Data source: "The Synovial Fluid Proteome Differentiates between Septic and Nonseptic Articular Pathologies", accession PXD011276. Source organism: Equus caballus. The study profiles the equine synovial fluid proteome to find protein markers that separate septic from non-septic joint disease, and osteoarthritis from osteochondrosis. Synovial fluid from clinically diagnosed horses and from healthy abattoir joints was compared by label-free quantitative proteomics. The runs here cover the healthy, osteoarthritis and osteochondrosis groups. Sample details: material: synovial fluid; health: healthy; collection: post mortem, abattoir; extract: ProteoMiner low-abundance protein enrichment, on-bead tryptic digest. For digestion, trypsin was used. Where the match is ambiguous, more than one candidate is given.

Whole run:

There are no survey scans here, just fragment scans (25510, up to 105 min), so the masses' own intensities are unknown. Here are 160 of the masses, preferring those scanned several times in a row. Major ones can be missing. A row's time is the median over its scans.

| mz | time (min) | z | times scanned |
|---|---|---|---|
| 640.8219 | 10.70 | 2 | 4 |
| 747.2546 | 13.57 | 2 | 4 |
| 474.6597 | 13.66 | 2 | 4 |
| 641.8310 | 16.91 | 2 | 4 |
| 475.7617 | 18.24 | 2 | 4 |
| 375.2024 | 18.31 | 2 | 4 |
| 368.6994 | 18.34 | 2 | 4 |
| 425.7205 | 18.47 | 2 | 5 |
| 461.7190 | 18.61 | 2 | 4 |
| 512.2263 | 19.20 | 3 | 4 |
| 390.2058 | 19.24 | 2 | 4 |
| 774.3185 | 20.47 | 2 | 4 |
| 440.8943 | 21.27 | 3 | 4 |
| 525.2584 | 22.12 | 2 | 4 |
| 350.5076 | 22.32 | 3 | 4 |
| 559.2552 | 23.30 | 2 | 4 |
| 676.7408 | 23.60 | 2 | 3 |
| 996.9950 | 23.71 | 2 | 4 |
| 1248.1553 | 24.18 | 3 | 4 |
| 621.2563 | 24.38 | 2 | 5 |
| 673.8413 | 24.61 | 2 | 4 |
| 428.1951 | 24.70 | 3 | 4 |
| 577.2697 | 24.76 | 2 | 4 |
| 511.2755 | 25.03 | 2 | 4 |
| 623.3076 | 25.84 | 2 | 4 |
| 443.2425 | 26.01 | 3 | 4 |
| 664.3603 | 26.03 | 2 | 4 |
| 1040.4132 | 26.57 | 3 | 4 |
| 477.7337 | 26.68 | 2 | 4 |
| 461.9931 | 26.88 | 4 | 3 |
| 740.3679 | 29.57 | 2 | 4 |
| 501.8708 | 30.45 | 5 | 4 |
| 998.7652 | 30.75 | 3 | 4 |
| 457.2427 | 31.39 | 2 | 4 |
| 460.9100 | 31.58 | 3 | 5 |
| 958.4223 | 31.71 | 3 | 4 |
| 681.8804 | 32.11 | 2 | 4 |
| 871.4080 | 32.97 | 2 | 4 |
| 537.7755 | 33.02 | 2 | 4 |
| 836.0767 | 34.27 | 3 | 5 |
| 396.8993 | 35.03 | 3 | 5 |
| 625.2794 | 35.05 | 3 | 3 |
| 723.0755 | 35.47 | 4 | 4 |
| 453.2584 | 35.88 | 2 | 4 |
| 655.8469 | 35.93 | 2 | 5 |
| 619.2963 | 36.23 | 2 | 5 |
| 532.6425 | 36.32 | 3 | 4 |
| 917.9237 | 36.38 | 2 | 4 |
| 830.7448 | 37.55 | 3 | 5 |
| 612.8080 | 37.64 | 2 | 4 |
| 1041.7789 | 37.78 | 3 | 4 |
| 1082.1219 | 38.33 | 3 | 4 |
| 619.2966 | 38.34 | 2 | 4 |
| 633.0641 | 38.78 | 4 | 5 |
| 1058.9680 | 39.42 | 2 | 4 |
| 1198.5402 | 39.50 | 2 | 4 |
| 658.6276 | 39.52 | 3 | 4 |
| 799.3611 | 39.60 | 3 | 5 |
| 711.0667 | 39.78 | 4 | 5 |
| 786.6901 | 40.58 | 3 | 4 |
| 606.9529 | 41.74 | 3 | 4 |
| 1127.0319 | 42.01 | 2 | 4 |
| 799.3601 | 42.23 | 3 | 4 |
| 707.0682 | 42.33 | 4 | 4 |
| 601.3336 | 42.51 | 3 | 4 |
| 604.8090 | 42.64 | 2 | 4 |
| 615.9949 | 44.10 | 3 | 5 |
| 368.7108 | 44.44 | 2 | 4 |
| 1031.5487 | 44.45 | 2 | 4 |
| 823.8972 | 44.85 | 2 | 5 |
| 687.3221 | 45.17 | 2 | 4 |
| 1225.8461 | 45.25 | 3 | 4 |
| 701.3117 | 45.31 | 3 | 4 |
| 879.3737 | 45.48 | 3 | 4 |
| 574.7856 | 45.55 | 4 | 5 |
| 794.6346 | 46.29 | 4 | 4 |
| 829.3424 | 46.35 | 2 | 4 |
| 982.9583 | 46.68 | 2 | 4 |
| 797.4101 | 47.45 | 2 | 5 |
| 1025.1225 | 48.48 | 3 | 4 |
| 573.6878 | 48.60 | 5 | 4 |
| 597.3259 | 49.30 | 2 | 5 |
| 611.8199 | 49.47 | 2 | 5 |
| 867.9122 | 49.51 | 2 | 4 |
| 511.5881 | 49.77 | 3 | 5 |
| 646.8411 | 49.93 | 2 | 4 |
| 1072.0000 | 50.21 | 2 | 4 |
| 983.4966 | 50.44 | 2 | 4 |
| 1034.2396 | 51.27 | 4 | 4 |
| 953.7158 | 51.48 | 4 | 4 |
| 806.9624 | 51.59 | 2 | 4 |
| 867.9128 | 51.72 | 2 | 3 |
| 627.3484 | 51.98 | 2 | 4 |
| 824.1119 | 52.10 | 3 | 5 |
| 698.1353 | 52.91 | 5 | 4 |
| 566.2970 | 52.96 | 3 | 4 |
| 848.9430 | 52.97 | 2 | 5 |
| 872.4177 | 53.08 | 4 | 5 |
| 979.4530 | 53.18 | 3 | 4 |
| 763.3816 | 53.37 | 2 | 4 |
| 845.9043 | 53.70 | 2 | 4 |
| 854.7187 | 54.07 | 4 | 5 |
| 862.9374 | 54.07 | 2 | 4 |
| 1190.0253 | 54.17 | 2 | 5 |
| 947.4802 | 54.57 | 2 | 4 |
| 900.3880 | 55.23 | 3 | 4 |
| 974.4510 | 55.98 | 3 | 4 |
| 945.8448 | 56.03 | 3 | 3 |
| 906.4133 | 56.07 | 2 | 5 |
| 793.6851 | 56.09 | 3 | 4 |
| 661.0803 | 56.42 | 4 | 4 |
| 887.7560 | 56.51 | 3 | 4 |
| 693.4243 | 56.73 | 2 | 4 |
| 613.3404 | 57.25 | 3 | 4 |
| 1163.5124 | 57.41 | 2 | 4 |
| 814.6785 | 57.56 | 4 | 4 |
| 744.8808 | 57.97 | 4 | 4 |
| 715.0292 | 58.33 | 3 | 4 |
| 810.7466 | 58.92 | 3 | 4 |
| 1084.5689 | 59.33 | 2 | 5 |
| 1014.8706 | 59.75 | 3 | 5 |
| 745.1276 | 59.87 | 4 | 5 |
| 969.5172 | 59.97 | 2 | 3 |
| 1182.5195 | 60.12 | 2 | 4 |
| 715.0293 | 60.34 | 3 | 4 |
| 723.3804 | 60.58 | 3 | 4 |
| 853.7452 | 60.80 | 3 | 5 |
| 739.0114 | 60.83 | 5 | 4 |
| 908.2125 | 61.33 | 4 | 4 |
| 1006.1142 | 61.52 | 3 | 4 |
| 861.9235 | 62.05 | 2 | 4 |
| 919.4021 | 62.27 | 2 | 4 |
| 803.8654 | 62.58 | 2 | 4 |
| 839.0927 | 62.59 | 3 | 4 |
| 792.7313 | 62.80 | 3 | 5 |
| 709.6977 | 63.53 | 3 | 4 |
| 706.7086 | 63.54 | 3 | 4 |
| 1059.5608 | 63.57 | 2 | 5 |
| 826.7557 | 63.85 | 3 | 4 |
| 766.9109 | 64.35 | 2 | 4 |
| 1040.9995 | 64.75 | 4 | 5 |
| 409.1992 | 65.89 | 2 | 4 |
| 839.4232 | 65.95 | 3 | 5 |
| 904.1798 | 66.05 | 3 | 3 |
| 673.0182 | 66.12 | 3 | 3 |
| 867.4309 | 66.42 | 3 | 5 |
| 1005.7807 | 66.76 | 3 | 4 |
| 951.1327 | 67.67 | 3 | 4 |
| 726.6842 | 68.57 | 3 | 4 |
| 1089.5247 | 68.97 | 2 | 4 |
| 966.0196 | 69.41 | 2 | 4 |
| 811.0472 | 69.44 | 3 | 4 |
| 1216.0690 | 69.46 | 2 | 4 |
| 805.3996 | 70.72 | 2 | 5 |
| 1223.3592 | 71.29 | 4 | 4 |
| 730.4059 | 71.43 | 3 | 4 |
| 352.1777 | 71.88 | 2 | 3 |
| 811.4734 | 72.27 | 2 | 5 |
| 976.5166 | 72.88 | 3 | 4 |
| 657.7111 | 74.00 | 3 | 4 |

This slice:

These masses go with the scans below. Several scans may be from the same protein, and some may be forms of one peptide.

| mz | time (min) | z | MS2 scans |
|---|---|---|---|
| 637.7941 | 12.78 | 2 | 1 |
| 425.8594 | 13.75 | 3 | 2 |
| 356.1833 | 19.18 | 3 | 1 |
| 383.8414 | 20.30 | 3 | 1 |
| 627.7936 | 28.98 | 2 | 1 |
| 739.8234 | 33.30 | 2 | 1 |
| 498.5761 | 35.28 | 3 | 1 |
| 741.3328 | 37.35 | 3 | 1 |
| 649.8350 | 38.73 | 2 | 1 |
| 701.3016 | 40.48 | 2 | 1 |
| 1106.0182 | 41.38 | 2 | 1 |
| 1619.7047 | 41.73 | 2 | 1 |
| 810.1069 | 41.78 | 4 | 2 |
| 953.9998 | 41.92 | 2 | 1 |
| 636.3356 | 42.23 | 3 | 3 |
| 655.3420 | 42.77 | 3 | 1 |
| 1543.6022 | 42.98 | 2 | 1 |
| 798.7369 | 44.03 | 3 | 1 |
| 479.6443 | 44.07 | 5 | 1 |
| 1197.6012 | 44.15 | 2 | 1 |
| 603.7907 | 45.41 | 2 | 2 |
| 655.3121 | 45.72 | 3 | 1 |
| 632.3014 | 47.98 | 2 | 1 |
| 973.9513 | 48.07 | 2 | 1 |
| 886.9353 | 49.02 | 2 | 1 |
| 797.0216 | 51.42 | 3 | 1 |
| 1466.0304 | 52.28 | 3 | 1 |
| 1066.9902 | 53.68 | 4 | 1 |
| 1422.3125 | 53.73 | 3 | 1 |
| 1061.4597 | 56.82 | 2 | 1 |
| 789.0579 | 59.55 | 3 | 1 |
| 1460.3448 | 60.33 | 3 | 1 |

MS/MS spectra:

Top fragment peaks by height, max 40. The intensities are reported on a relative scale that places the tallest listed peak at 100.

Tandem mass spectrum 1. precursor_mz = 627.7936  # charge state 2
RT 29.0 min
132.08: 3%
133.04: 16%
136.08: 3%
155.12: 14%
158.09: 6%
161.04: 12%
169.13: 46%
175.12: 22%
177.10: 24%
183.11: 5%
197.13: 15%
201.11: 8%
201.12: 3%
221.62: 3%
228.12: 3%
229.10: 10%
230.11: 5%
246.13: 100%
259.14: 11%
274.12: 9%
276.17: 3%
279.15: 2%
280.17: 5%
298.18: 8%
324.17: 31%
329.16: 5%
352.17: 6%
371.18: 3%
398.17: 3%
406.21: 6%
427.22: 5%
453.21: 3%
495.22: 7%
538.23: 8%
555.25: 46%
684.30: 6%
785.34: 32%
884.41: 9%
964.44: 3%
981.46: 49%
Peak assignments:
- 175.12: y1 +R
- 329.16: y3 +N[Ammonia-loss]G
- 555.25: y5 +PE
- 684.30: y6 +E
- 785.34: y7 +T
- 884.41: y8 +V
- 981.46: y9 +P
- 274.12: b2 +C[Carbamidomethyl]L
- 371.18: b3 +P
- 158.09: y1-17
- 538.23: y5-17
- 964.44: y9-17
- 133.04: a1
- 246.13: a2
- 169.13: PV-28 internal
- 183.11: VT-18 internal
- 197.13: PV internal
- 201.12: VT internal
- 280.17: PVT-18 internal
- 298.18: PVT internal
- 427.22: PVTE internal
Possible identities:
  C[Carbamidomethyl]LPVTEPEN[Ammonia-loss]GR (confidence 70%)
Protein: Complement factor H (CFH, F7E3H8), if the peptide is right

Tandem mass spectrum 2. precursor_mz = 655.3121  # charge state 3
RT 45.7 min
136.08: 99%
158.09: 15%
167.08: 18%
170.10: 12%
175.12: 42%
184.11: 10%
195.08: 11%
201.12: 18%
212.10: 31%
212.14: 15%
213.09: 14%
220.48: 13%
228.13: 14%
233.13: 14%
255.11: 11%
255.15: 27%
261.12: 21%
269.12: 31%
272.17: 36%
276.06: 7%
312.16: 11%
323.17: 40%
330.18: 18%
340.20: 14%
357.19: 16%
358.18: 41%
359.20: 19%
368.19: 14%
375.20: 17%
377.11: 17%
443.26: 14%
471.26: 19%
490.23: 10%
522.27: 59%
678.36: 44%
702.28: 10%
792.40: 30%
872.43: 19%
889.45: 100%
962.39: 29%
Peak assignments:
- 175.12: y1 +R
- 272.17: y2 +P
- 359.20: y3 +S
- 522.27: y4 +Y
- 678.36: y6 +GV
- 792.40: y7 +N
- 889.45: y8 +P
- 702.28: b6
- 962.39: b8 +PY
- 158.09: y1-17
- 255.15: y2-17
- 872.43: y8-17
- 312.16: b3-18
- 201.12: a2
- 184.11: PN-28 internal
- 212.10: PN internal
- 213.09: DP internal
- 233.13: PY-28 internal
- 261.12: PY internal
- 269.12: PNG internal
- 276.06: C[Carbamidomethyl]D internal
- 358.18: PPY internal
- 368.19: PNGV internal
- 377.11: TC[Carbamidomethyl]D internal
- 471.26: PPYI internal
- 136.08: Imm-Y
Possible identities:
  EVTC[Carbamidomethyl]DPPYIPNGVYSPR (confidence 99%)
Protein: Complement factor H (CFH, F7E3H8)

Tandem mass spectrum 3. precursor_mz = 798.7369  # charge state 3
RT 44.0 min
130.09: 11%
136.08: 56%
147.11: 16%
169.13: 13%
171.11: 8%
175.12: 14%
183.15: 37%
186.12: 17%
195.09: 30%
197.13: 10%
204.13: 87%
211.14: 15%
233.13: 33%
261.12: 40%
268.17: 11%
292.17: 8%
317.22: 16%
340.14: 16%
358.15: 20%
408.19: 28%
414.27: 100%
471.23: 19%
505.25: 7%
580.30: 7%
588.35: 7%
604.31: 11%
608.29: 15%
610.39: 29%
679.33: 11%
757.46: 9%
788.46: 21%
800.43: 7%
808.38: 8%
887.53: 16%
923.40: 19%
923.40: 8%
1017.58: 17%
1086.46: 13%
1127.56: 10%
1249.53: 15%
Peak assignments:
- 147.11: y1 +K
- 204.13: y2 +G
- 317.22: y3 +I
- 414.27: y4 +P
- 610.39: y6 +PV
- 757.46: y7 +F
- 1017.58: y9 +PY
- 195.09: b2 +HG
- 358.15: b3 +Y
- 471.23: b4 +L
- 608.29: b5 +H
- 679.33: b6 +A
- 808.38: b7 +E
- 923.40: b8 +D
- 1086.46: b9 +Y
- 1249.53: b10 +Y
- 130.09: y1-17
- 186.12: y2-18
- 340.14: b3-18
- 580.30: a5
- 169.13: PV-28 internal
- 171.11: IG internal
- 183.15: PI-28 internal
- 197.13: PV internal
- 211.14: PI internal
- 233.13: PY-28 internal
- 261.12: PY internal
- 268.17: PIG internal
- 292.17: YK internal
- 408.19: PYF internal
- 505.25: PYFP internal
- 604.31: PYFPV internal
- 136.08: Imm-Y
Possible identities:
  HGYLHAEDYYKPYFPVPIGK (confidence 99%)
Protein: Complement factor H (CFH, F7E3H8)

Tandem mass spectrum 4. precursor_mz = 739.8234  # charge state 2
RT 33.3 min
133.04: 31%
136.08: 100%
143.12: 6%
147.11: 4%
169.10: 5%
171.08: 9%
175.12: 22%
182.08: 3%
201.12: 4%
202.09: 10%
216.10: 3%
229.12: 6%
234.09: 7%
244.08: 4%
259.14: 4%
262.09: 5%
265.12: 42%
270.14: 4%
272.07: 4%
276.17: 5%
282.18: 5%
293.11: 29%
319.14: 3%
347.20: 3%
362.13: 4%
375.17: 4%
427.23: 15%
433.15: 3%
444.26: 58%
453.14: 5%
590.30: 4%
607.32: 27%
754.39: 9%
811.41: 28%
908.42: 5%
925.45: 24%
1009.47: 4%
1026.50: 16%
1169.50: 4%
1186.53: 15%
Peak assignments:
- 175.12: y1 +R
- 276.17: y2 +T
- 347.20: y3 +A
- 444.26: y4 +P
- 607.32: y5 +Y
- 754.39: y6 +F
- 811.41: y7 +G
- 925.45: y8 +N
- 1026.50: y9 +T
- 1186.53: y10 +C[Carbamidomethyl]
- 293.11: b2 +YE
- 453.14: b3 +C[Carbamidomethyl]
- 259.14: y2-17
- 427.23: y4-17
- 590.30: y5-17
- 908.42: y8-17
- 1009.47: y9-17
- 1169.50: y10-17
- 265.12: a2
- 169.10: PA internal
- 216.10: TN internal
- 234.09: C[Carbamidomethyl]T-28 internal
- 244.08: C[Carbamidomethyl]T-18 internal
- 262.09: C[Carbamidomethyl]T internal
- 270.14: PAT internal
- 319.14: NGF internal
- 433.15: C[Carbamidomethyl]TNG internal
- 133.04: Imm-C(cam)
- 136.08: Imm-Y
Possible identities:
  YEC[Carbamidomethyl]TNGFYPATR (confidence 99%)
Protein: Complement factor H (CFH, F7E3H8)

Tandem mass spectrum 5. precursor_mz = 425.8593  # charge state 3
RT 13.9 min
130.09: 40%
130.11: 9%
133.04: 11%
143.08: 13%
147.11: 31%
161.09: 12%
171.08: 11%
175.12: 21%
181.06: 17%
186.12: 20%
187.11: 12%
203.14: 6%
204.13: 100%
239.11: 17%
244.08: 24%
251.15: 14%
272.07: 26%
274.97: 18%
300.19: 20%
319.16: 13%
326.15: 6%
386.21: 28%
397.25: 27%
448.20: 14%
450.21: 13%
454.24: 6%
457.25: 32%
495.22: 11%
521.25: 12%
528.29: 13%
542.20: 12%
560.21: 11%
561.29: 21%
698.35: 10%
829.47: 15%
Peak assignments:
- 147.11: y1 +K
- 204.13: y2 +G
- 319.16: y3 +N[Deamidated]
- 448.20: y4 +E
- 561.29: y5 +L
- 698.35: y6 +H
- 130.09: y1-17
- 186.12: y2-18
- 187.11: y2-17
- 272.07: b2-17
- 560.21: b5-18
- 239.11: TH internal
- 251.15: HL internal
- 326.15: STH internal
- 495.22: HLEN[Deamidated] internal
- 133.04: Imm-C(cam)
Possible identities:
  QC[Carbamidomethyl]TSTHLEN[Deamidated]GK (confidence 99%)
Protein: a variant or close relative of Complement factor H (CFH, F7E3H8)

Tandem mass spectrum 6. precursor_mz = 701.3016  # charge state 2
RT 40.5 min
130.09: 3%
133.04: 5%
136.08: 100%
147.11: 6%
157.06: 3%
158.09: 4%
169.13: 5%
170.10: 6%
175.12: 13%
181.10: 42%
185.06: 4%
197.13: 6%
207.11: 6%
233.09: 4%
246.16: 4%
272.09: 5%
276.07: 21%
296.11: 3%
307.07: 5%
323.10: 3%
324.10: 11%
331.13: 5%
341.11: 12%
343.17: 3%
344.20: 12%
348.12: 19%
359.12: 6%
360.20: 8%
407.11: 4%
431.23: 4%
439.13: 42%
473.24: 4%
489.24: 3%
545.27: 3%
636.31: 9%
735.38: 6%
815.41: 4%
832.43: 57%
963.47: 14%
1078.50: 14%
Peak assignments:
- 175.12: y1 +R
- 246.16: y2 +A
- 360.20: y3 +N
- 489.24: y4 +E
- 636.31: y5 +F
- 735.38: y6 +V
- 832.43: y7 +P
- 963.47: y8 +M
- 1078.50: y9 +D
- 324.10: b2 +YC[Carbamidomethyl]
- 439.13: b3 +D
- 158.09: y1-17
- 343.17: y3-17
- 815.41: y7-17
- 473.24: y8-18(2+)
- 296.11: a2
- 169.13: PV-28 internal
- 197.13: PV internal
- 276.07: C[Carbamidomethyl]D internal
- 344.20: PVF internal
- 407.11: C[Carbamidomethyl]DM internal
- 133.04: Imm-C(cam)
- 136.08: Imm-Y
Possible identities:
  YC[Carbamidomethyl]DMPVFENAR (confidence 99%)
Protein: Complement factor H (CFH, F7E3H8)

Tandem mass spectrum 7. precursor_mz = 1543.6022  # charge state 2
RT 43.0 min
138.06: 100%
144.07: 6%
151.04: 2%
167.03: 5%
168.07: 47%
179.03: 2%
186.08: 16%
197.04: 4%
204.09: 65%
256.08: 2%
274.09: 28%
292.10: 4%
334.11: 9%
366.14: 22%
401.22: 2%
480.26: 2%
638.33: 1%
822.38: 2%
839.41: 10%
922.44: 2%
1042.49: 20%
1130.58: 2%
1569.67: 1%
Peak assignments:
- 480.26: y3 +WFK
- 638.33: y5 +GT
- 138.06: ox HexNAc fragment
- 144.07: ox HexNAc fragment
- 168.07: ox HexNAc-2H2O
- 186.08: ox HexNAc-H2O
- 204.09: ox HexNAc
- 274.09: ox NeuAc-H2O
- 292.10: ox NeuAc
- 366.14: ox HexHexNAc
- 839.41: Y0
- 1042.49: Y1
- 1569.67: Y4
Possible identities:
  SN[Glycan:HexNAc5Hex4NeuAc2]GTWFK picked at isotope +1 (confidence 90%)
Protein: Complement factor H (CFH, F7E3H8)

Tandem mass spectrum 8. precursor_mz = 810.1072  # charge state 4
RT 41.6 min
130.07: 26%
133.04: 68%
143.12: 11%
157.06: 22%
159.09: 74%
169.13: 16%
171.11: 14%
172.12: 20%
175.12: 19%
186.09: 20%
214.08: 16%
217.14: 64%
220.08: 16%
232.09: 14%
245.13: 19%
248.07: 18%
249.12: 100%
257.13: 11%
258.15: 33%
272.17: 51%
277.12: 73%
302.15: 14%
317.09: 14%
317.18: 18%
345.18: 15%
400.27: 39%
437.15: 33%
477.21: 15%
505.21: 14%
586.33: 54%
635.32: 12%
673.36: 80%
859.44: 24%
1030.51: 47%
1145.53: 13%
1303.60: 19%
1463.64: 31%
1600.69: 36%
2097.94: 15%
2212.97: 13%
Peak assignments:
- 175.12: y1 +R
- 272.17: y2 +P
- 400.27: y3 +K
- 586.33: y5 +GE
- 673.36: y6 +S
- 859.44: y7 +W
- 1030.51: y9 +GN
- 1145.53: y10 +D
- 1303.60: y12 +SA
- 1463.64: y13 +C[Carbamidomethyl]
- 1600.69: y14 +H
- 2097.94: y19
- 2212.97: y20 +D
- 277.12: b2 +FE
- 437.15: b3 +C[Carbamidomethyl]
- 249.12: a2
- 143.12: GL-28 internal
- 171.11: GL internal
- 214.08: SSG-18 internal
- 217.14: LM-28 internal
- 220.08: C[Carbamidomethyl]S-28 internal
- 232.09: SSG internal
- 245.13: LM internal
- 248.07: C[Carbamidomethyl]S internal
- 258.15: EK internal
- 302.15: GLM internal
- 345.18: SSGL internal
- 133.04: Imm-C(cam)
- 159.09: Imm-W
Possible identities:
  FEC[Carbamidomethyl]SSGLMLDGPTEIHC[Carbamidomethyl]SADGNWSGEKPR (confidence 99%)
Protein: Complement factor H (CFH, F7E3H8)

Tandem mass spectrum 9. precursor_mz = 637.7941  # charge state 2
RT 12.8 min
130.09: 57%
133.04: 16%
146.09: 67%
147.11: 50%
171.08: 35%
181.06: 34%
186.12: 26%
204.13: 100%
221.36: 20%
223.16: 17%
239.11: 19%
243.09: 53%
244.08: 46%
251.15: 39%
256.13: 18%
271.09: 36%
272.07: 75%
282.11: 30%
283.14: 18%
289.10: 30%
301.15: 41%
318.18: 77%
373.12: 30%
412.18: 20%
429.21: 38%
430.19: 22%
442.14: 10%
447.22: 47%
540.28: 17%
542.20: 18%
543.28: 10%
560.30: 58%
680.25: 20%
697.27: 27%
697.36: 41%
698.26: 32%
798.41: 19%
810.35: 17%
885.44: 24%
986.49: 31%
Against scan 5, this peptide measures about 0.98 Da lighter. Recurring here: scan 5's y1 and y2. Moved by the same mass: scan 5's y3 to 318.18, y4 to 447.22, y5 to 560.30, y6 to 697.36.
Peak assignments:
- 147.11: y1 +K
- 204.13: y2 +G
- 318.18: y3 +N
- 447.22: y4 +E
- 560.30: y5 +L
- 697.36: y6 +H
- 798.41: y7 +T
- 885.44: y8 +S
- 986.49: y9 +T
- 289.10: b2 +QC[Carbamidomethyl]
- 130.09: y1-17
- 186.12: y2-18
- 301.15: y3-17
- 429.21: y4-18
- 430.19: y4-17
- 543.28: y5-17
- 271.09: b2-18
- 272.07: b2-17
- 373.12: b3-17
- 697.27: b6-18
- 698.26: b6-17
- 810.35: b7-18
- 223.16: HL-28 internal
- 239.11: TH internal
- 251.15: HL internal
- 133.04: Imm-C(cam)
Possible identities:
  QC[Carbamidomethyl]TSTHLENGK (confidence 99%)
Protein: a variant or close relative of Complement factor H (CFH, F7E3H8)

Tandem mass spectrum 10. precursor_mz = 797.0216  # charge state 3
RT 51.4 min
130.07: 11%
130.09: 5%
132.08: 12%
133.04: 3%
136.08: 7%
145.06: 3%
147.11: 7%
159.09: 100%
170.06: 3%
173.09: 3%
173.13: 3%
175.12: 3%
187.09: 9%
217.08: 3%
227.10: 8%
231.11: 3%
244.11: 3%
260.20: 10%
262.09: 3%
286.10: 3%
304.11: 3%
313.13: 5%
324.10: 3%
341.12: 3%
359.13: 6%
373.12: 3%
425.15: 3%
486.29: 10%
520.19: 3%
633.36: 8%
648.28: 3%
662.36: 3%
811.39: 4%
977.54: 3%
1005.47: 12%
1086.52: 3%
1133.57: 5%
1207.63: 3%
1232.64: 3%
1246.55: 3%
Peak assignments:
- 147.11: y1 +K
- 260.20: y2 +I
- 486.29: y4 +PE
- 633.36: y5 +F
- 1005.47: y8 +PC[Carbamidomethyl]D
- 1133.57: y9 +K
- 1232.64: y10 +V
- 359.13: b3 +DGW
- 130.09: y1-17
- 341.12: b3-18
- 145.06: a2
- 173.09: TA internal
- 217.08: DT internal
- 227.10: PE internal
- 244.11: GW internal
- 262.09: TC[Carbamidomethyl] internal
- 286.10: SDT-18 internal
- 304.11: SDT internal
- 324.10: C[Carbamidomethyl]Y internal
- 373.12: PC[Carbamidomethyl]D internal
- 425.15: TC[Carbamidomethyl]Y internal
- 520.19: PC[Carbamidomethyl]DF internal
- 133.04: Imm-C(cam)
- 136.08: Imm-Y
- 159.09: Imm-W
Possible identities:
  DGWSDTATC[Carbamidomethyl]YVKPC[Carbamidomethyl]DFPEIK (confidence 90%)
Protein: a variant or close relative of Complement factor H (CFH, F7E3H8)

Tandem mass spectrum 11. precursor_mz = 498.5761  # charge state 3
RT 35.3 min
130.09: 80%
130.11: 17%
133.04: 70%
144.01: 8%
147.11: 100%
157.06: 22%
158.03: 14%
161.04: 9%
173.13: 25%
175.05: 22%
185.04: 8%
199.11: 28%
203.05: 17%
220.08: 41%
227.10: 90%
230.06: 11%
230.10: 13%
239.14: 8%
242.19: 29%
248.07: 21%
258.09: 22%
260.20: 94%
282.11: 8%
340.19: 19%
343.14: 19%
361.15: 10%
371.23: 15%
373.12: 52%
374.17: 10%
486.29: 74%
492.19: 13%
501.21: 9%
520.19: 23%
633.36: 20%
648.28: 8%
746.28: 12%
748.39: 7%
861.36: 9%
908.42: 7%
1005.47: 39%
Peak assignments:
- 147.11: y1 +K
- 260.20: y2 +I
- 486.29: y4 +PE
- 633.36: y5 +F
- 748.39: y6 +D
- 908.42: y7 +C[Carbamidomethyl]
- 1005.47: y8 +P
- 248.07: b2 +C[Carbamidomethyl]S
- 361.15: b3 +L
- 861.36: b7
- 130.09: y1-17
- 242.19: y2-18
- 371.23: y3-18
- 230.06: b2-18
- 343.14: b3-18
- 133.04: a1
- 220.08: a2
- 199.11: PE-28 internal
- 227.10: PE internal
- 230.10: PC[Carbamidomethyl]-28 internal
- 258.09: PC[Carbamidomethyl] internal
- 340.19: PEI internal
- 373.12: PC[Carbamidomethyl]D internal
- 374.17: FPE internal
- 501.21: KPC[Carbamidomethyl]D internal
- 520.19: PC[Carbamidomethyl]DF internal
- 746.28: PC[Carbamidomethyl]DFPE internal
Possible identities:
  C[Carbamidomethyl]SLKPC[Carbamidomethyl]DFPEIK (confidence 99%)
Protein: Complement factor H (CFH, F7E3H8)

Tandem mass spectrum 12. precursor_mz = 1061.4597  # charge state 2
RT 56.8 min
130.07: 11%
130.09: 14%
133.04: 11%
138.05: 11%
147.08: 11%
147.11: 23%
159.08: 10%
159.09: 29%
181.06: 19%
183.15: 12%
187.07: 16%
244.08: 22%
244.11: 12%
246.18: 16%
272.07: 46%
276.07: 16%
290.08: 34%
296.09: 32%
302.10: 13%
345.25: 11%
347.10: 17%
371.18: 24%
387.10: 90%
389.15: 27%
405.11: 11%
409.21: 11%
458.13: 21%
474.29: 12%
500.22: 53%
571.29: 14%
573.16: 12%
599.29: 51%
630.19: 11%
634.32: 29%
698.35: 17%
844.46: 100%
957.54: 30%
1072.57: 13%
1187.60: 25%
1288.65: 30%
Peak assignments:
- 147.11: y1 +K
- 246.18: y2 +V
- 345.25: y3 +V
- 474.29: y4 +E
- 634.32: y5 +C[Carbamidomethyl]
- 844.46: y7 +PL
- 957.54: y8 +I
- 1072.57: y9 +D
- 1187.60: y10 +N[Deamidated]
- 1288.65: y11 +T
- 290.08: b2 +EC[Carbamidomethyl]
- 405.11: b3 +D
- 130.09: y1-17
- 272.07: b2-18
- 387.10: b3-18
- 458.13: b4-18
- 573.16: b5-18
- 630.19: b6-18
- 159.08: DA-28 internal
- 187.07: DA internal
- 244.11: GW internal
- 276.07: C[Carbamidomethyl]D internal
- 302.10: DAD internal
- 347.10: C[Carbamidomethyl]DA internal
- 371.18: PLC[Carbamidomethyl] internal
- 389.15: C[Carbamidomethyl]EV internal
- 500.22: PLC[Carbamidomethyl]E internal
- 599.29: PLC[Carbamidomethyl]EV internal
- 698.35: PLC[Carbamidomethyl]EVV internal
- 133.04: Imm-C(cam)
- 159.09: Imm-W
Possible identities:
  EC[Carbamidomethyl]DADGWTN[Deamidated]DIPLC[Carbamidomethyl]EVVK (confidence 99%)
Protein: Complement factor H (CFH, F7E3H8)

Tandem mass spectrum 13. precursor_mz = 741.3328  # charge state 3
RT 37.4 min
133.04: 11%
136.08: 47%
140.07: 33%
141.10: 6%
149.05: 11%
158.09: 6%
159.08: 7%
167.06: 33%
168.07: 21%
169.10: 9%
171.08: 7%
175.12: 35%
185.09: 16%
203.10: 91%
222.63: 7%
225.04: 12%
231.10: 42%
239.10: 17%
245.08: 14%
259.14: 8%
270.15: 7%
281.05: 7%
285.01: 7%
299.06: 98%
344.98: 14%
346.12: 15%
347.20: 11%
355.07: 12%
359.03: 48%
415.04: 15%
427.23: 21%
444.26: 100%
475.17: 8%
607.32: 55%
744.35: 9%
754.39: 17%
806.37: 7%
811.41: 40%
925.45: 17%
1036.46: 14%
Relative to scan 4, the neutral mass is about 743.34 Da heavier. Shared peaks include that scan's y1, y3, y4, y5, y6, y7 and y8. Shifted by that mass: that scan's b2 to 1036.46 (b8 here).
Peak assignments:
- 175.12: y1 +R
- 347.20: y3 +AT
- 444.26: y4 +P
- 222.63: y4(2+)
- 607.32: y5 +Y
- 754.39: y6 +F
- 811.41: y7 +G
- 925.45: y8 +N
- 231.10: b2 +TE
- 346.12: b3 +D
- 475.17: b4 +E
- 744.35: b6 +IR
- 1036.46: b8 +YE
- 158.09: y1-17
- 259.14: y2-17
- 427.23: y4-17
- 203.10: a2
- 141.10: PA-28 internal
- 169.10: PA internal
- 245.08: ED internal
- 270.15: PAT internal
- 133.04: Imm-C(cam)
- 136.08: Imm-Y
Possible identities:
  TEDEIRYEC[Carbamidomethyl]TNGFYPATR (confidence 99%)
Protein: Complement factor H (CFH, F7E3H8)

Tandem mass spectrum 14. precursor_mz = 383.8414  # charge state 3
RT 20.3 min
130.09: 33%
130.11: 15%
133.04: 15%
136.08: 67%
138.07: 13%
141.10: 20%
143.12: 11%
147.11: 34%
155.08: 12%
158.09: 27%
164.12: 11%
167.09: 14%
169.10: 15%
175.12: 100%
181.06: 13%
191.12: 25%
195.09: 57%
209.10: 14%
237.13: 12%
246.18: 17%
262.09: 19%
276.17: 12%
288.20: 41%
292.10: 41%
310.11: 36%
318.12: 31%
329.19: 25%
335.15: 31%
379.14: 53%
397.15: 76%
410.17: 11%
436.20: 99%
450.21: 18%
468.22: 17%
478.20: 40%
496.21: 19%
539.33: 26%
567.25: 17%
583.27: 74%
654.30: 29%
Peak assignments:
- 175.12: y1 +R
- 335.15: y2 +C[Carbamidomethyl]
- 436.20: y3 +T
- 583.27: y4 +F
- 654.30: y5 +A
- 195.09: b2 +HG
- 310.11: b3 +D
- 397.15: b4 +S
- 496.21: b5 +V
- 567.25: b6 +A
- 158.09: y1-17
- 318.12: y2-17
- 292.10: b3-18
- 379.14: b4-18
- 478.20: b5-18
- 167.09: a2
- 468.22: a5
- 262.09: TC[Carbamidomethyl] internal
- 133.04: Imm-C(cam)
Possible identities:
  HGDSVAFTC[Carbamidomethyl]R (confidence 99%)
Protein: a variant or close relative of Complement factor H (CFH, F7E3H8)

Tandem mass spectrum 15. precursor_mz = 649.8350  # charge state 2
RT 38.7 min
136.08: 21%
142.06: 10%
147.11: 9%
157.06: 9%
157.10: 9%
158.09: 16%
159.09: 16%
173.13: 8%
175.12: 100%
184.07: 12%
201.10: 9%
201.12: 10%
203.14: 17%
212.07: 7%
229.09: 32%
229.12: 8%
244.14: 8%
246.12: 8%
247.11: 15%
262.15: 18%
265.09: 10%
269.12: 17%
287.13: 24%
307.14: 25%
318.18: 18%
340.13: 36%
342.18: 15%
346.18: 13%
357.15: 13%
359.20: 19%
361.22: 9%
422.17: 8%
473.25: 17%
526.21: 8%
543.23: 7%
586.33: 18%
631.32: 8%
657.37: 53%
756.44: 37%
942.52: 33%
Peak assignments:
- 175.12: y1 +R
- 262.15: y2 +S
- 359.20: y3 +P
- 473.25: y4 +N
- 586.33: y5 +L
- 657.37: y6 +A
- 756.44: y7 +V
- 942.52: y8 +W
- 229.09: b2 +[Carbamidomethyl]-NG
- 357.15: b3 +Q
- 543.23: b4 +W
- 158.09: y1-17
- 244.14: y2-18
- 342.18: y3-17
- 212.07: b2-17
- 340.13: b3-17
- 526.21: b4-17
- 201.10: a2
- 159.09: Imm-W
Possible identities:
  [Carbamidomethyl]-NGQWVALNPSR (confidence 60%)
Protein: Complement factor H (CFH, F7E3H8), if the peptide is right

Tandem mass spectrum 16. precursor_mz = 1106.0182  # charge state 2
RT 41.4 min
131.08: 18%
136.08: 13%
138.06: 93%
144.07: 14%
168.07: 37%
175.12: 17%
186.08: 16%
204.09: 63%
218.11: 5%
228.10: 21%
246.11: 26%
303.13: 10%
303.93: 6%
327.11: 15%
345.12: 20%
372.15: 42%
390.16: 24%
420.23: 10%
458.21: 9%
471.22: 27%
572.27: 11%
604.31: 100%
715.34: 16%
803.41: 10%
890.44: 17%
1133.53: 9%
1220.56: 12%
Peak assignments:
- 420.23: y3 +C[Carbamidomethyl]IK
- 604.31: y5 +PS
- 803.41: y7 +AQ
- 890.44: y8 +S
- 1133.53: y10 +GW
- 1220.56: y11 +S
- 246.11: b2 +[Carbamidomethyl]-TS
- 303.13: b3 +G
- 390.16: b4 +S
- 715.34: y6-17
- 228.10: b2-18
- 372.15: b4-18
- 471.22: b5-18
- 572.27: b6-18
- 131.08: a1
- 218.11: a2
- 327.11: PSC[Carbamidomethyl]-18 internal
- 345.12: PSC[Carbamidomethyl] internal
- 458.21: PSC[Carbamidomethyl]I internal
Possible identities:
  [Carbamidomethyl]-TSGSVTC[Carbamidomethyl]LQSGWSAQPSC[Carbamidomethyl]IK (confidence 40%)
Protein: Complement factor H (CFH, F7E3H8), if the peptide is right

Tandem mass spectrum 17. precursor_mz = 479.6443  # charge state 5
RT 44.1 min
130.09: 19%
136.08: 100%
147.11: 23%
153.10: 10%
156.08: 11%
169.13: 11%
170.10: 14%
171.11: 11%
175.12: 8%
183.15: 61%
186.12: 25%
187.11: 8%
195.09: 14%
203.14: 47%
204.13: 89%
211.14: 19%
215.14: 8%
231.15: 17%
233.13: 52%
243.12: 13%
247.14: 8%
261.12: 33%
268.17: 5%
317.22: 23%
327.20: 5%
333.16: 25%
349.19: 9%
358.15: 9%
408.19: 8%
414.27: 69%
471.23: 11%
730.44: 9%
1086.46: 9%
Same neutral mass as scan 3, at another charge and at about the same time. The peaks in common include that scan's b2, b3, b4, b9, y1, y2, y3 and y4.
Peak assignments:
- 147.11: y1 +K
- 204.13: y2 +G
- 317.22: y3 +I
- 414.27: y4 +P
- 195.09: b2 +HG
- 358.15: b3 +Y
- 471.23: b4 +L
- 1086.46: b9
- 130.09: y1-17
- 186.12: y2-18
- 187.11: y2-17
- 171.11: IG internal
- 183.15: PI-28 internal
- 211.14: PI internal
- 233.13: PY-28 internal
- 261.12: PY internal
- 268.17: PIG internal
- 408.19: PYF internal
- 136.08: Imm-Y
Possible identities:
  HGYLHAEDYYKPYFPVPIGK (confidence 90%)
Protein: Complement factor H (CFH, F7E3H8)

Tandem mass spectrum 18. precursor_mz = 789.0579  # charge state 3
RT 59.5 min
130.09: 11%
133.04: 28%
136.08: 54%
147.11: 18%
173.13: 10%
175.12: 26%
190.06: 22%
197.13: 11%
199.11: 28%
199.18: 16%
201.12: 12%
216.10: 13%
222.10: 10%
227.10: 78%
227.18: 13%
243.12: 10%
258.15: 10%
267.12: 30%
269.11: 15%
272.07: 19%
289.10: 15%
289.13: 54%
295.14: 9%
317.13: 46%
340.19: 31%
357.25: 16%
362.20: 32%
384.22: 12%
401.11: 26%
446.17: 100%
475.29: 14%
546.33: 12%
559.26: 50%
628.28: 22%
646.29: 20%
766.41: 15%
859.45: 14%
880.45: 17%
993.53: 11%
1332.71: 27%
Peak assignments:
- 147.11: y1 +K
- 362.20: y3 +SQ
- 475.29: y4 +I
- 546.33: y5 +A
- 766.41: y7 +GY
- 880.45: y8 +N
- 993.53: y9 +L
- 1332.71: y12 +PEI
- 317.13: b2 +[Carbamidomethyl]-C[Carbamidomethyl]V
- 446.17: b3 +E
- 559.26: b4 +I
- 646.29: b5 +S
- 130.09: y1-17
- 258.15: y2-17
- 628.28: b5-18
- 190.06: a1
- 289.13: a2
- 173.13: IS-28 internal
- 197.13: VP internal
- 199.11: PE-28 internal
- 199.18: IL-28 internal
- 201.12: IS internal
- 216.10: SQ internal
- 227.10: PE internal
- 227.18: IL internal
- 289.10: C[Carbamidomethyl]Q internal
- 340.19: PEI internal
- 133.04: Imm-C(cam)
- 136.08: Imm-Y
Possible identities:
  [Carbamidomethyl]-C[Carbamidomethyl]VEISC[Carbamidomethyl]QVPEILNGYAISQK (confidence 75%)
Protein: Complement factor H (CFH, F7E3H8), if the peptide is right

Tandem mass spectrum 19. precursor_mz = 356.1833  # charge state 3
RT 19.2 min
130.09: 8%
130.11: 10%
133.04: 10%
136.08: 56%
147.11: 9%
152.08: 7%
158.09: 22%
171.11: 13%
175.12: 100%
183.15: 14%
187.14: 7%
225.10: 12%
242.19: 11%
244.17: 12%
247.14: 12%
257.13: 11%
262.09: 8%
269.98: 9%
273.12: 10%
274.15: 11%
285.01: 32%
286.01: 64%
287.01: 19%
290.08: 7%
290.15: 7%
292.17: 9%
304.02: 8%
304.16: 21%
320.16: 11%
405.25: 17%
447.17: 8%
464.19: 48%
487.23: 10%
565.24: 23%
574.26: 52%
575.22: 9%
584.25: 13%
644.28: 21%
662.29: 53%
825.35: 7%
Peak assignments:
- 175.12: y1 +R
- 304.16: y2 +E
- 464.19: y3 +C[Carbamidomethyl]
- 565.24: y4 +T
- 662.29: y5 +P
- 825.35: y6 +Y
- 242.19: b2 +LK
- 405.25: b3 +Y
- 158.09: y1-17
- 447.17: y3-17
- 644.28: y5-18
- 262.09: TC[Carbamidomethyl] internal
- 290.08: C[Carbamidomethyl]E internal
- 292.17: KY internal
- 133.04: Imm-C(cam)
- 136.08: Imm-Y
Possible identities:
  LKYPTC[Carbamidomethyl]ER (confidence 99%)
Protein: a variant or close relative of Complement factor H (CFH, F7E3H8)

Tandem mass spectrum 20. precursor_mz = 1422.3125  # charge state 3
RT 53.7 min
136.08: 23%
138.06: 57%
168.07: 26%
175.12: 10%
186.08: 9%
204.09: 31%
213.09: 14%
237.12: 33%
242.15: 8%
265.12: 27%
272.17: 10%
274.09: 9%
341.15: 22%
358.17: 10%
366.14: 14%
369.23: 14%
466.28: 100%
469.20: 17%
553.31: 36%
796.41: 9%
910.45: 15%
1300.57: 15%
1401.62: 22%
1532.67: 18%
Peak assignments:
- 175.12: y1 +R
- 272.17: y2 +P
- 369.23: y3 +P
- 466.28: y4 +P
- 553.31: y5 +S
- 796.41: y7 +GW
- 910.45: y8 +N
- 1300.57: y11 +C[Carbamidomethyl]TE
- 1401.62: y12 +T
- 1532.67: y13 +M
- 265.12: b2 +TY
- 237.12: a2
- 213.09: PD internal
- 242.15: LQ internal
- 341.15: PDQ internal
- 469.20: PDQQ internal
- 136.08: Imm-Y
Possible identities:
  TYLQGESVKVEC[Carbamidomethyl]YSGYSLPDQQSLMTC[Carbamidomethyl]TENGWSPPPR (confidence 90%)
Protein: Complement factor H (CFH, F7E3H8)

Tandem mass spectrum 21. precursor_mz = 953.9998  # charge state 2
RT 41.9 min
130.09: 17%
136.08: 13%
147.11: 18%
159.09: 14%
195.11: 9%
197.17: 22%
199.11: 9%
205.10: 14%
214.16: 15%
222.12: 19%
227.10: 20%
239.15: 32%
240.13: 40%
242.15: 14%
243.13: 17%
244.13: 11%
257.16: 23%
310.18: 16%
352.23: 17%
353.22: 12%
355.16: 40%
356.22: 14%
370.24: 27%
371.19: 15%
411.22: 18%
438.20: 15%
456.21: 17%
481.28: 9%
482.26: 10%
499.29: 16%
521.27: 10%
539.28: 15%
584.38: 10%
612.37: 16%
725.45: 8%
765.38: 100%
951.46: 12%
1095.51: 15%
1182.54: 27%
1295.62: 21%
Peak assignments:
- 147.11: y1 +K
- 310.18: y2 +Y
- 411.22: y3 +T
- 539.28: y4 +Q
- 765.38: y6 +PE
- 951.46: y7 +W
- 1095.51: y9 +GS
- 1182.54: y10 +S
- 1295.62: y11 +L
- 257.16: b2 +KQ
- 370.24: b3 +I
- 499.29: b4 +E
- 612.37: b5 +I
- 725.45: b6 +L
- 130.09: y1-17
- 521.27: y4-18
- 239.15: b2-18
- 240.13: b2-17
- 352.23: b3-18
- 353.22: b3-17
- 481.28: b4-18
- 482.26: b4-17
- 584.38: a5
- 199.11: PE-28 internal
- 214.16: QI-28 internal
- 227.10: PE internal
- 242.15: QI internal
- 243.13: IE internal
- 355.16: PEQ internal
- 356.22: IEI internal
- 371.19: QIE internal
- 456.21: PEQT internal
- 136.08: Imm-Y
- 159.09: Imm-W
Possible identities:
  KQIEILSGSWPEQTYK (confidence 99%)
Protein: Complement factor H (CFH, F7E3H8)

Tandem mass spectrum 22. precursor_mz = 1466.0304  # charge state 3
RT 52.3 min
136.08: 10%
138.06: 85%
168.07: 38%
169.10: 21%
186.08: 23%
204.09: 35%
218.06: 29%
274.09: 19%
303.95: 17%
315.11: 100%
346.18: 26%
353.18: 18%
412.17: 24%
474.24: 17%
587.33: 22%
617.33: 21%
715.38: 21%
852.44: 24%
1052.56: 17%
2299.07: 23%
Peak assignments:
- 346.18: y3 +GNR
- 474.24: y4 +Q
- 587.33: y5 +L
- 715.38: y6 +Q
- 852.44: y7 +H
- 1052.56: y9 +SL
- 2299.07: y20
- 218.06: b2 +C[Carbamidomethyl]G
- 315.11: b3 +P
- 412.17: b4 +P
- 169.10: PA internal
- 353.18: PSPA internal
- 617.33: PPPPID internal
- 136.08: Imm-Y
Possible identities:
  C[Carbamidomethyl]GPPPPIDNGDITTFPSPAYPPGSTVEYQC[Carbamidomethyl]QSLHQLQGNR (confidence 90%)
Protein: a variant or close relative of Complement factor H (CFH, F7E3H8)

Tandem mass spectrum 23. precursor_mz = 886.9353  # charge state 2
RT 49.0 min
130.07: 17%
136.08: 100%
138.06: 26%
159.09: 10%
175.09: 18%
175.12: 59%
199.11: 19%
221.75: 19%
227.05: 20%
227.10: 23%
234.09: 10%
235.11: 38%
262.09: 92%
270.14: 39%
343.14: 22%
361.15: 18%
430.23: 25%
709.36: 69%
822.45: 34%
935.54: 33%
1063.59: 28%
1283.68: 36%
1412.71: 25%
Peak assignments:
- 175.12: y1 +R
- 709.36: y6
- 822.45: y7 +I
- 935.54: y8 +L
- 1063.59: y9 +Q
- 1283.68: y11 +GY
- 1412.71: y12 +E
- 262.09: b2 +TC[Carbamidomethyl]
- 361.15: b3 +V
- 343.14: b3-18
- 234.09: a2
- 136.08: Imm-Y
Possible identities:
  TC[Carbamidomethyl]VEGYQLIGSINYR (confidence 99%)
Protein: Complement factor H (CFH, F7E3H8)

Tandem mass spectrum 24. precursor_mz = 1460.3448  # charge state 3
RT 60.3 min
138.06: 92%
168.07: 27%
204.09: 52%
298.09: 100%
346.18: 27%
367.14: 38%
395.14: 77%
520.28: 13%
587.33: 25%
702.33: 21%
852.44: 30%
Peak assignments:
- 346.18: y3 +GNR
- 587.33: y5 +LQ
- 852.44: y7 +HQ
- 298.09: b3 +C[Pyro-carbamidomethyl]GP
- 395.14: b4 +P
- 702.33: b7 +PPI
- 367.14: a4
- 520.28: PPPID internal
Possible identities:
  C[Pyro-carbamidomethyl]GPPPPIDNGDITTFPSPAYPPGSTVEYQC[Carbamidomethyl]QSLHQLQGNR (confidence 35%)
Protein: a variant or close relative of Complement factor H (CFH, F7E3H8), if the peptide is right

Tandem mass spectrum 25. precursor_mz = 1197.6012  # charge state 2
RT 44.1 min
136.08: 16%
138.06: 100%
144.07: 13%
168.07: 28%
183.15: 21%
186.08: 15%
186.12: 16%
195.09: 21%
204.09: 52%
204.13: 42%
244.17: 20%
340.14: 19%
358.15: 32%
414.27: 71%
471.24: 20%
Same neutral mass as scan 3, in a different charge state and at about the same time. Shared peaks include scan 3's b2, b3, b4, y2 and y4.
Peak assignments:
- 204.13: y2 +GK
- 414.27: y4 +PI
- 195.09: b2 +HG
- 358.15: b3 +Y
- 471.24: b4 +L
- 186.12: y2-18
- 340.14: b3-18
- 136.08: Imm-Y
Possible identities:
  HGYLHAEDYYKPYFPVPIGK (confidence 90%)
Protein: Complement factor H (CFH, F7E3H8)

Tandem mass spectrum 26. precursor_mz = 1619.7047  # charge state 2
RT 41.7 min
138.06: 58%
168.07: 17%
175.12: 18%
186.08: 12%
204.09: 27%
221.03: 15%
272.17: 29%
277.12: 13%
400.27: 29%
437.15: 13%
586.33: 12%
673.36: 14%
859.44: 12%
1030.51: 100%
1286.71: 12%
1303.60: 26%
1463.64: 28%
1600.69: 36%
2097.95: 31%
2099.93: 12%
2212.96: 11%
Peak assignments:
- 175.12: y1 +R
- 272.17: y2 +P
- 400.27: y3 +K
- 586.33: y5 +GE
- 673.36: y6 +S
- 859.44: y7 +W
- 1030.51: y9 +GN
- 1303.60: y12 +SAD
- 1463.64: y13 +C[Carbamidomethyl]
- 1600.69: y14 +H
- 2097.95: y19
- 2212.96: y20 +D
- 277.12: b2 +FE
- 437.15: b3 +C[Carbamidomethyl]
Possible identities:
  FEC[Carbamidomethyl]SSGLMLDGPTEIHC[Carbamidomethyl]SADGNWSGEKPR picked at isotope +1 (confidence 99%)
Protein: Complement factor H (CFH, F7E3H8)

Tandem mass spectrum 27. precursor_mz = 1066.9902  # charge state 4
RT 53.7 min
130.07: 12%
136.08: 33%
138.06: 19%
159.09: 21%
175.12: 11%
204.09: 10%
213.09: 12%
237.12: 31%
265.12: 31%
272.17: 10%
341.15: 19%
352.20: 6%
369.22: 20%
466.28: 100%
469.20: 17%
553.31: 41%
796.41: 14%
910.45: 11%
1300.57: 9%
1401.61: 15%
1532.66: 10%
The same neutral mass as scan 20, in a different charge state and at about the same time. Shared peaks include that scan's y3, y4, y5, y7, y8, y11, y12 and y13.
Peak assignments:
- 175.12: y1 +R
- 272.17: y2 +P
- 369.22: y3 +P
- 466.28: y4 +P
- 553.31: y5 +S
- 796.41: y7 +GW
- 910.45: y8 +N
- 1300.57: y11 +C[Carbamidomethyl]TE
- 1401.61: y12 +T
- 1532.66: y13 +M
- 265.12: b2 +TY
- 352.20: y3-17
- 237.12: a2
- 213.09: PD internal
- 341.15: PDQ internal
- 469.20: PDQQ internal
- 136.08: Imm-Y
- 159.09: Imm-W
Possible identities:
  TYLQGESVKVEC[Carbamidomethyl]YSGYSLPDQQSLMTC[Carbamidomethyl]TENGWSPPPR (confidence 90%)
Protein: Complement factor H (CFH, F7E3H8)

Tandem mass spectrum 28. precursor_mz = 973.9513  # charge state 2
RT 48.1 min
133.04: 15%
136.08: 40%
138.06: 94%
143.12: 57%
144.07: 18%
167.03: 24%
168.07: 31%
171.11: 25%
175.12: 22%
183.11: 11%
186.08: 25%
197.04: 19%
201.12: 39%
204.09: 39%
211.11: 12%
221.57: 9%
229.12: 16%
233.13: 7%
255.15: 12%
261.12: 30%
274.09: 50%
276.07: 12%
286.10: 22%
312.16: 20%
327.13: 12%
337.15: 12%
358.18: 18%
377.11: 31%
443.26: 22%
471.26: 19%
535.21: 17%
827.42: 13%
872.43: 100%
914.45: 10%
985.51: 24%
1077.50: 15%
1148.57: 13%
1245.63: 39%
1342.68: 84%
Peak assignments:
- 175.12: y1 +R
- 872.43: y8
- 985.51: y9 +I
- 1148.57: y10 +Y
- 1245.63: y11 +P
- 1342.68: y12 +P
- 229.12: b2 +EV
- 255.15: y2-17
- 211.11: b2-18
- 312.16: b3-18
- 201.12: a2
- 358.18: PPY internal
- 377.11: TC[Carbamidomethyl]D internal
- 471.26: PPYI internal
- 133.04: Imm-C(cam)
- 136.08: Imm-Y
Possible identities:
  EVTC[Carbamidomethyl]DPPYIPN[Ammonia-loss]GVYSPR (confidence 35%)
Protein: Complement factor H (CFH, F7E3H8), if the peptide is right

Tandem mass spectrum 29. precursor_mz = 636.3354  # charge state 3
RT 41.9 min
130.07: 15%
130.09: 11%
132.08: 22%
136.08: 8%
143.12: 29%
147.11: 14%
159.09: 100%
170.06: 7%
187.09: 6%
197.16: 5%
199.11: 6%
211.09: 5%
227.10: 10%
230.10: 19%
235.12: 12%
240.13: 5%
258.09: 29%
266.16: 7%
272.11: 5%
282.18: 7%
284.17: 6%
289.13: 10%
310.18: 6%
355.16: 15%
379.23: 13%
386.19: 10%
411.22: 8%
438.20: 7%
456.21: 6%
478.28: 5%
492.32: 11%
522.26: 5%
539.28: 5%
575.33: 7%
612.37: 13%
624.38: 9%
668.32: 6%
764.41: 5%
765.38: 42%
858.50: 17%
The same neutral mass as scan 21, in a different charge state and at about the same time. The peaks in common include scan 21's b5, y1, y2, y3, y4 and y6.
Peak assignments:
- 147.11: y1 +K
- 310.18: y2 +Y
- 411.22: y3 +T
- 539.28: y4 +Q
- 668.32: y5 +E
- 765.38: y6 +P
- 612.37: b5
- 130.09: y1-17
- 522.26: y4-17
- 240.13: b2-17
- 199.11: PE-28 internal
- 227.10: PE internal
- 355.16: PEQ internal
- 456.21: PEQT internal
- 136.08: Imm-Y
- 159.09: Imm-W
Possible identities:
  KQIEILSGSWPEQTYK (confidence 90%)
Protein: Complement factor H (CFH, F7E3H8)

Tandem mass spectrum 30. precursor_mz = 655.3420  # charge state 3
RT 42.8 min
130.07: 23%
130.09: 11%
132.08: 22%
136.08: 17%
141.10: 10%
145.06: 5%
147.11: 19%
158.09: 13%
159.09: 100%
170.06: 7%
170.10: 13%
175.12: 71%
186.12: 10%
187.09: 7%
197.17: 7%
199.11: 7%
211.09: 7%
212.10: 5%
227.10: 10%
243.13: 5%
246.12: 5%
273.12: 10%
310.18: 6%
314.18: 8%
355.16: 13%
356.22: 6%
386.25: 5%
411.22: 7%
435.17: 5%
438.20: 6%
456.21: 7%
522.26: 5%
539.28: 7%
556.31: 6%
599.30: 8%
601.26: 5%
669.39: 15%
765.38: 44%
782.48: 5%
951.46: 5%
Compared with scan 21, this peptide measures about 57.02 Da heavier. Recurring here: scan 21's y1, y2, y3, y4, y6 and y7. Moved by the same mass: scan 21's b2 to 314.18, b4 to 556.31, b5 to 669.39, b6 to 782.48.
Peak assignments:
- 147.11: y1 +K
- 310.18: y2 +Y
- 411.22: y3 +T
- 539.28: y4 +Q
- 765.38: y6 +PE
- 951.46: y7 +W
- 186.12: b1 +[Carbamidomethyl]-K
- 314.18: b2 +Q
- 556.31: b4 +IE
- 669.39: b5 +I
- 782.48: b6 +L
- 130.09: y1-17
- 522.26: y4-17
- 145.06: SG internal
- 199.11: PE-28 internal
- 227.10: PE internal
- 243.13: IE internal
- 355.16: PEQ internal
- 356.22: IEI internal
- 456.21: PEQT internal
- 136.08: Imm-Y
- 159.09: Imm-W
Possible identities:
  [Carbamidomethyl]-KQIEILSGSWPEQTYK (confidence 80%)
  K[Carbamidomethyl]QIEILSGSWPEQTYK (confidence 10%)
The doubt is over which residue is modified.
Protein: Complement factor H (CFH, F7E3H8)

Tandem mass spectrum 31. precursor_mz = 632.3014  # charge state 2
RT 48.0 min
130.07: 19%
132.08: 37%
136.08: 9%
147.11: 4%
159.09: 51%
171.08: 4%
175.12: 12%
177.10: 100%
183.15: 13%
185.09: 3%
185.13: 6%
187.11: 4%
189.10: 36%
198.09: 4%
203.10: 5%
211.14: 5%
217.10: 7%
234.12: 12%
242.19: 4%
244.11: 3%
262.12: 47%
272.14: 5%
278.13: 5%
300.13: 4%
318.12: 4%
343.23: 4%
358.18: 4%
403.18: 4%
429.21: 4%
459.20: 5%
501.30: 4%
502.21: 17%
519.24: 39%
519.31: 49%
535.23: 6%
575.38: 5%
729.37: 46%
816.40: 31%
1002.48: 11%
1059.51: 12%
Peak assignments:
- 175.12: y1 +R
- 519.24: y4 +PSC[Carbamidomethyl]
- 729.37: y6 +PI
- 816.40: y7 +S
- 1002.48: y8 +W
- 1059.51: y9 +G
- 262.12: b2 +[Carbamidomethyl]-FG
- 535.23: b4 +WS
- 318.12: y2-17
- 502.21: y4-17
- 244.11: b2-18
- 177.10: a1
- 234.12: a2
- 183.15: PI-28 internal
- 185.09: SP internal
- 211.14: PI internal
- 159.09: Imm-W
Possible identities:
  [Carbamidomethyl]-FGWSPIPSC[Carbamidomethyl]R (confidence 85%)
Protein: Complement factor H (CFH, F7E3H8)

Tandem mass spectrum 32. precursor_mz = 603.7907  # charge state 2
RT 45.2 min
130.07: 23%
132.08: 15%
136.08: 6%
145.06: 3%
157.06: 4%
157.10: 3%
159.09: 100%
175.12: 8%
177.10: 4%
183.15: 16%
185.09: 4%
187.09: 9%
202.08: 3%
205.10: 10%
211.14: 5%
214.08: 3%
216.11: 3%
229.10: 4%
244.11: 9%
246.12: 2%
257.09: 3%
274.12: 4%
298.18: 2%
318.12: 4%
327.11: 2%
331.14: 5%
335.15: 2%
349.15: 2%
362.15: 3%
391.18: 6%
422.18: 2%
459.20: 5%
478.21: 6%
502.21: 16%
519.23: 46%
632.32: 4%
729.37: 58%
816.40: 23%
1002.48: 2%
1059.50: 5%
Compared with scan 31, the neutral mass is about 57.02 Da lighter. Shared peaks include scan 31's y1, y4, y6, y7, y8 and y9. Shifted by that mass: that scan's b2 to 205.10, b4 to 478.21.
Peak assignments:
- 175.12: y1 +R
- 335.15: y2 +C[Carbamidomethyl]
- 422.18: y3 +S
- 519.23: y4 +P
- 632.32: y5 +I
- 729.37: y6 +P
- 816.40: y7 +S
- 1002.48: y8 +W
- 1059.50: y9 +G
- 205.10: b2 +FG
- 391.18: b3 +W
- 478.21: b4 +S
- 318.12: y2-17
- 502.21: y4-17
- 187.09: b2-18
- 177.10: a2
- 157.10: SP-28 internal
- 183.15: PI-28 internal
- 185.09: SP internal
- 211.14: PI internal
- 216.11: GW-28 internal
- 244.11: GW internal
- 246.12: WS-28 internal
- 274.12: WS internal
- 298.18: SPI internal
- 331.14: GWS internal
- 159.09: Imm-W
Possible identities:
  FGWSPIPSC[Carbamidomethyl]R (confidence 99%)
Protein: Complement factor H (CFH, F7E3H8)

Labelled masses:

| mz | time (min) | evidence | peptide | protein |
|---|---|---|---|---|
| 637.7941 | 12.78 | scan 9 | QC[Carbamidomethyl]TSTHLENGK | a variant or close relative of CFH |
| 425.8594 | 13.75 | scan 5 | QC[Carbamidomethyl]TSTHLEN[Deamidated]GK | a variant or close relative of CFH |
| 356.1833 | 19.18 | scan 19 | LKYPTC[Carbamidomethyl]ER | a variant or close relative of CFH |
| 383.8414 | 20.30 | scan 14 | HGDSVAFTC[Carbamidomethyl]R | a variant or close relative of CFH |
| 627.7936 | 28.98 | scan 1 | C[Carbamidomethyl]LPVTEPEN[Ammonia-loss]GR (uncertain) | CFH, if the peptide is right |
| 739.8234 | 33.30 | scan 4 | YEC[Carbamidomethyl]TNGFYPATR | CFH |
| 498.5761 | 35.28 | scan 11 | C[Carbamidomethyl]SLKPC[Carbamidomethyl]DFPEIK | CFH |
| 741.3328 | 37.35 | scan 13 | TEDEIRYEC[Carbamidomethyl]TNGFYPATR | CFH |
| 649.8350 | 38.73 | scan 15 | [Carbamidomethyl]-NGQWVALNPSR (uncertain) | CFH, if the peptide is right |
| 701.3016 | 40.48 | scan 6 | YC[Carbamidomethyl]DMPVFENAR | CFH |
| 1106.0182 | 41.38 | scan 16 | [Carbamidomethyl]-TSGSVTC[Carbamidomethyl]LQSGWSAQPSC[Carbamidomethyl]IK (only a guess) | CFH, if the peptide is right |
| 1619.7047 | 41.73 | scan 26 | FEC[Carbamidomethyl]SSGLMLDGPTEIHC[Carbamidomethyl]SADGNWSGEKPR picked at isotope +1 | CFH |
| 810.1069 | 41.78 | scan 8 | FEC[Carbamidomethyl]SSGLMLDGPTEIHC[Carbamidomethyl]SADGNWSGEKPR | CFH |
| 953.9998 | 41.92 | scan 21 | KQIEILSGSWPEQTYK | CFH |
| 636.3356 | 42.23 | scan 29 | KQIEILSGSWPEQTYK | CFH |
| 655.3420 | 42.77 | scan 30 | [Carbamidomethyl]-KQIEILSGSWPEQTYK (site uncertain) | CFH |
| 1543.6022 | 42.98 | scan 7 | SN[Glycan:HexNAc5Hex4NeuAc2]GTWFK picked at isotope +1 | CFH |
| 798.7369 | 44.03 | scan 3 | HGYLHAEDYYKPYFPVPIGK | CFH |
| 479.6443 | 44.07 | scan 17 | HGYLHAEDYYKPYFPVPIGK | CFH |
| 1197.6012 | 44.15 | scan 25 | HGYLHAEDYYKPYFPVPIGK | CFH |
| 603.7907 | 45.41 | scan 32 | FGWSPIPSC[Carbamidomethyl]R | CFH |
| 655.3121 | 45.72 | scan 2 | EVTC[Carbamidomethyl]DPPYIPNGVYSPR | CFH |
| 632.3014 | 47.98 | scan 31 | [Carbamidomethyl]-FGWSPIPSC[Carbamidomethyl]R | CFH |
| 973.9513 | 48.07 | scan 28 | EVTC[Carbamidomethyl]DPPYIPN[Ammonia-loss]GVYSPR (only a guess) | CFH, if the peptide is right |
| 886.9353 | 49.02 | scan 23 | TC[Carbamidomethyl]VEGYQLIGSINYR | CFH |
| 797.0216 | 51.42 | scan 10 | DGWSDTATC[Carbamidomethyl]YVKPC[Carbamidomethyl]DFPEIK | a variant or close relative of CFH |
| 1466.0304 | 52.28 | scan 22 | C[Carbamidomethyl]GPPPPIDNGDITTFPSPAYPPGSTVEYQC[Carbamidomethyl]QSLHQLQGNR | a variant or close relative of CFH |
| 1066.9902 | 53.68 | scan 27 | TYLQGESVKVEC[Carbamidomethyl]YSGYSLPDQQSLMTC[Carbamidomethyl]TENGWSPPPR | CFH |
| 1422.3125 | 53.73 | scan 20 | TYLQGESVKVEC[Carbamidomethyl]YSGYSLPDQQSLMTC[Carbamidomethyl]TENGWSPPPR | CFH |
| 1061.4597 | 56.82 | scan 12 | EC[Carbamidomethyl]DADGWTN[Deamidated]DIPLC[Carbamidomethyl]EVVK | CFH |
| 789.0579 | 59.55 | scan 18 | [Carbamidomethyl]-C[Carbamidomethyl]VEISC[Carbamidomethyl]QVPEILNGYAISQK (uncertain) | CFH, if the peptide is right |
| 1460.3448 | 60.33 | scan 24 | C[Pyro-carbamidomethyl]GPPPPIDNGDITTFPSPAYPPGSTVEYQC[Carbamidomethyl]QSLHQLQGNR (only a guess) | a variant or close relative of CFH, if the peptide is right |

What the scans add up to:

- Scans 2, 3, 4, 5, 6, 7, 8, 9, 10, 11, 12, 13, 14, 17, 19, 20, 21, 22, 23, 25, 26, 27, 29, 30, 31 and 32: 18 peptides of Complement factor H (CFH, F7E3H8) or of its close relatives. Scans 1, 15, 16, 18, 24 and 28 may belong here too.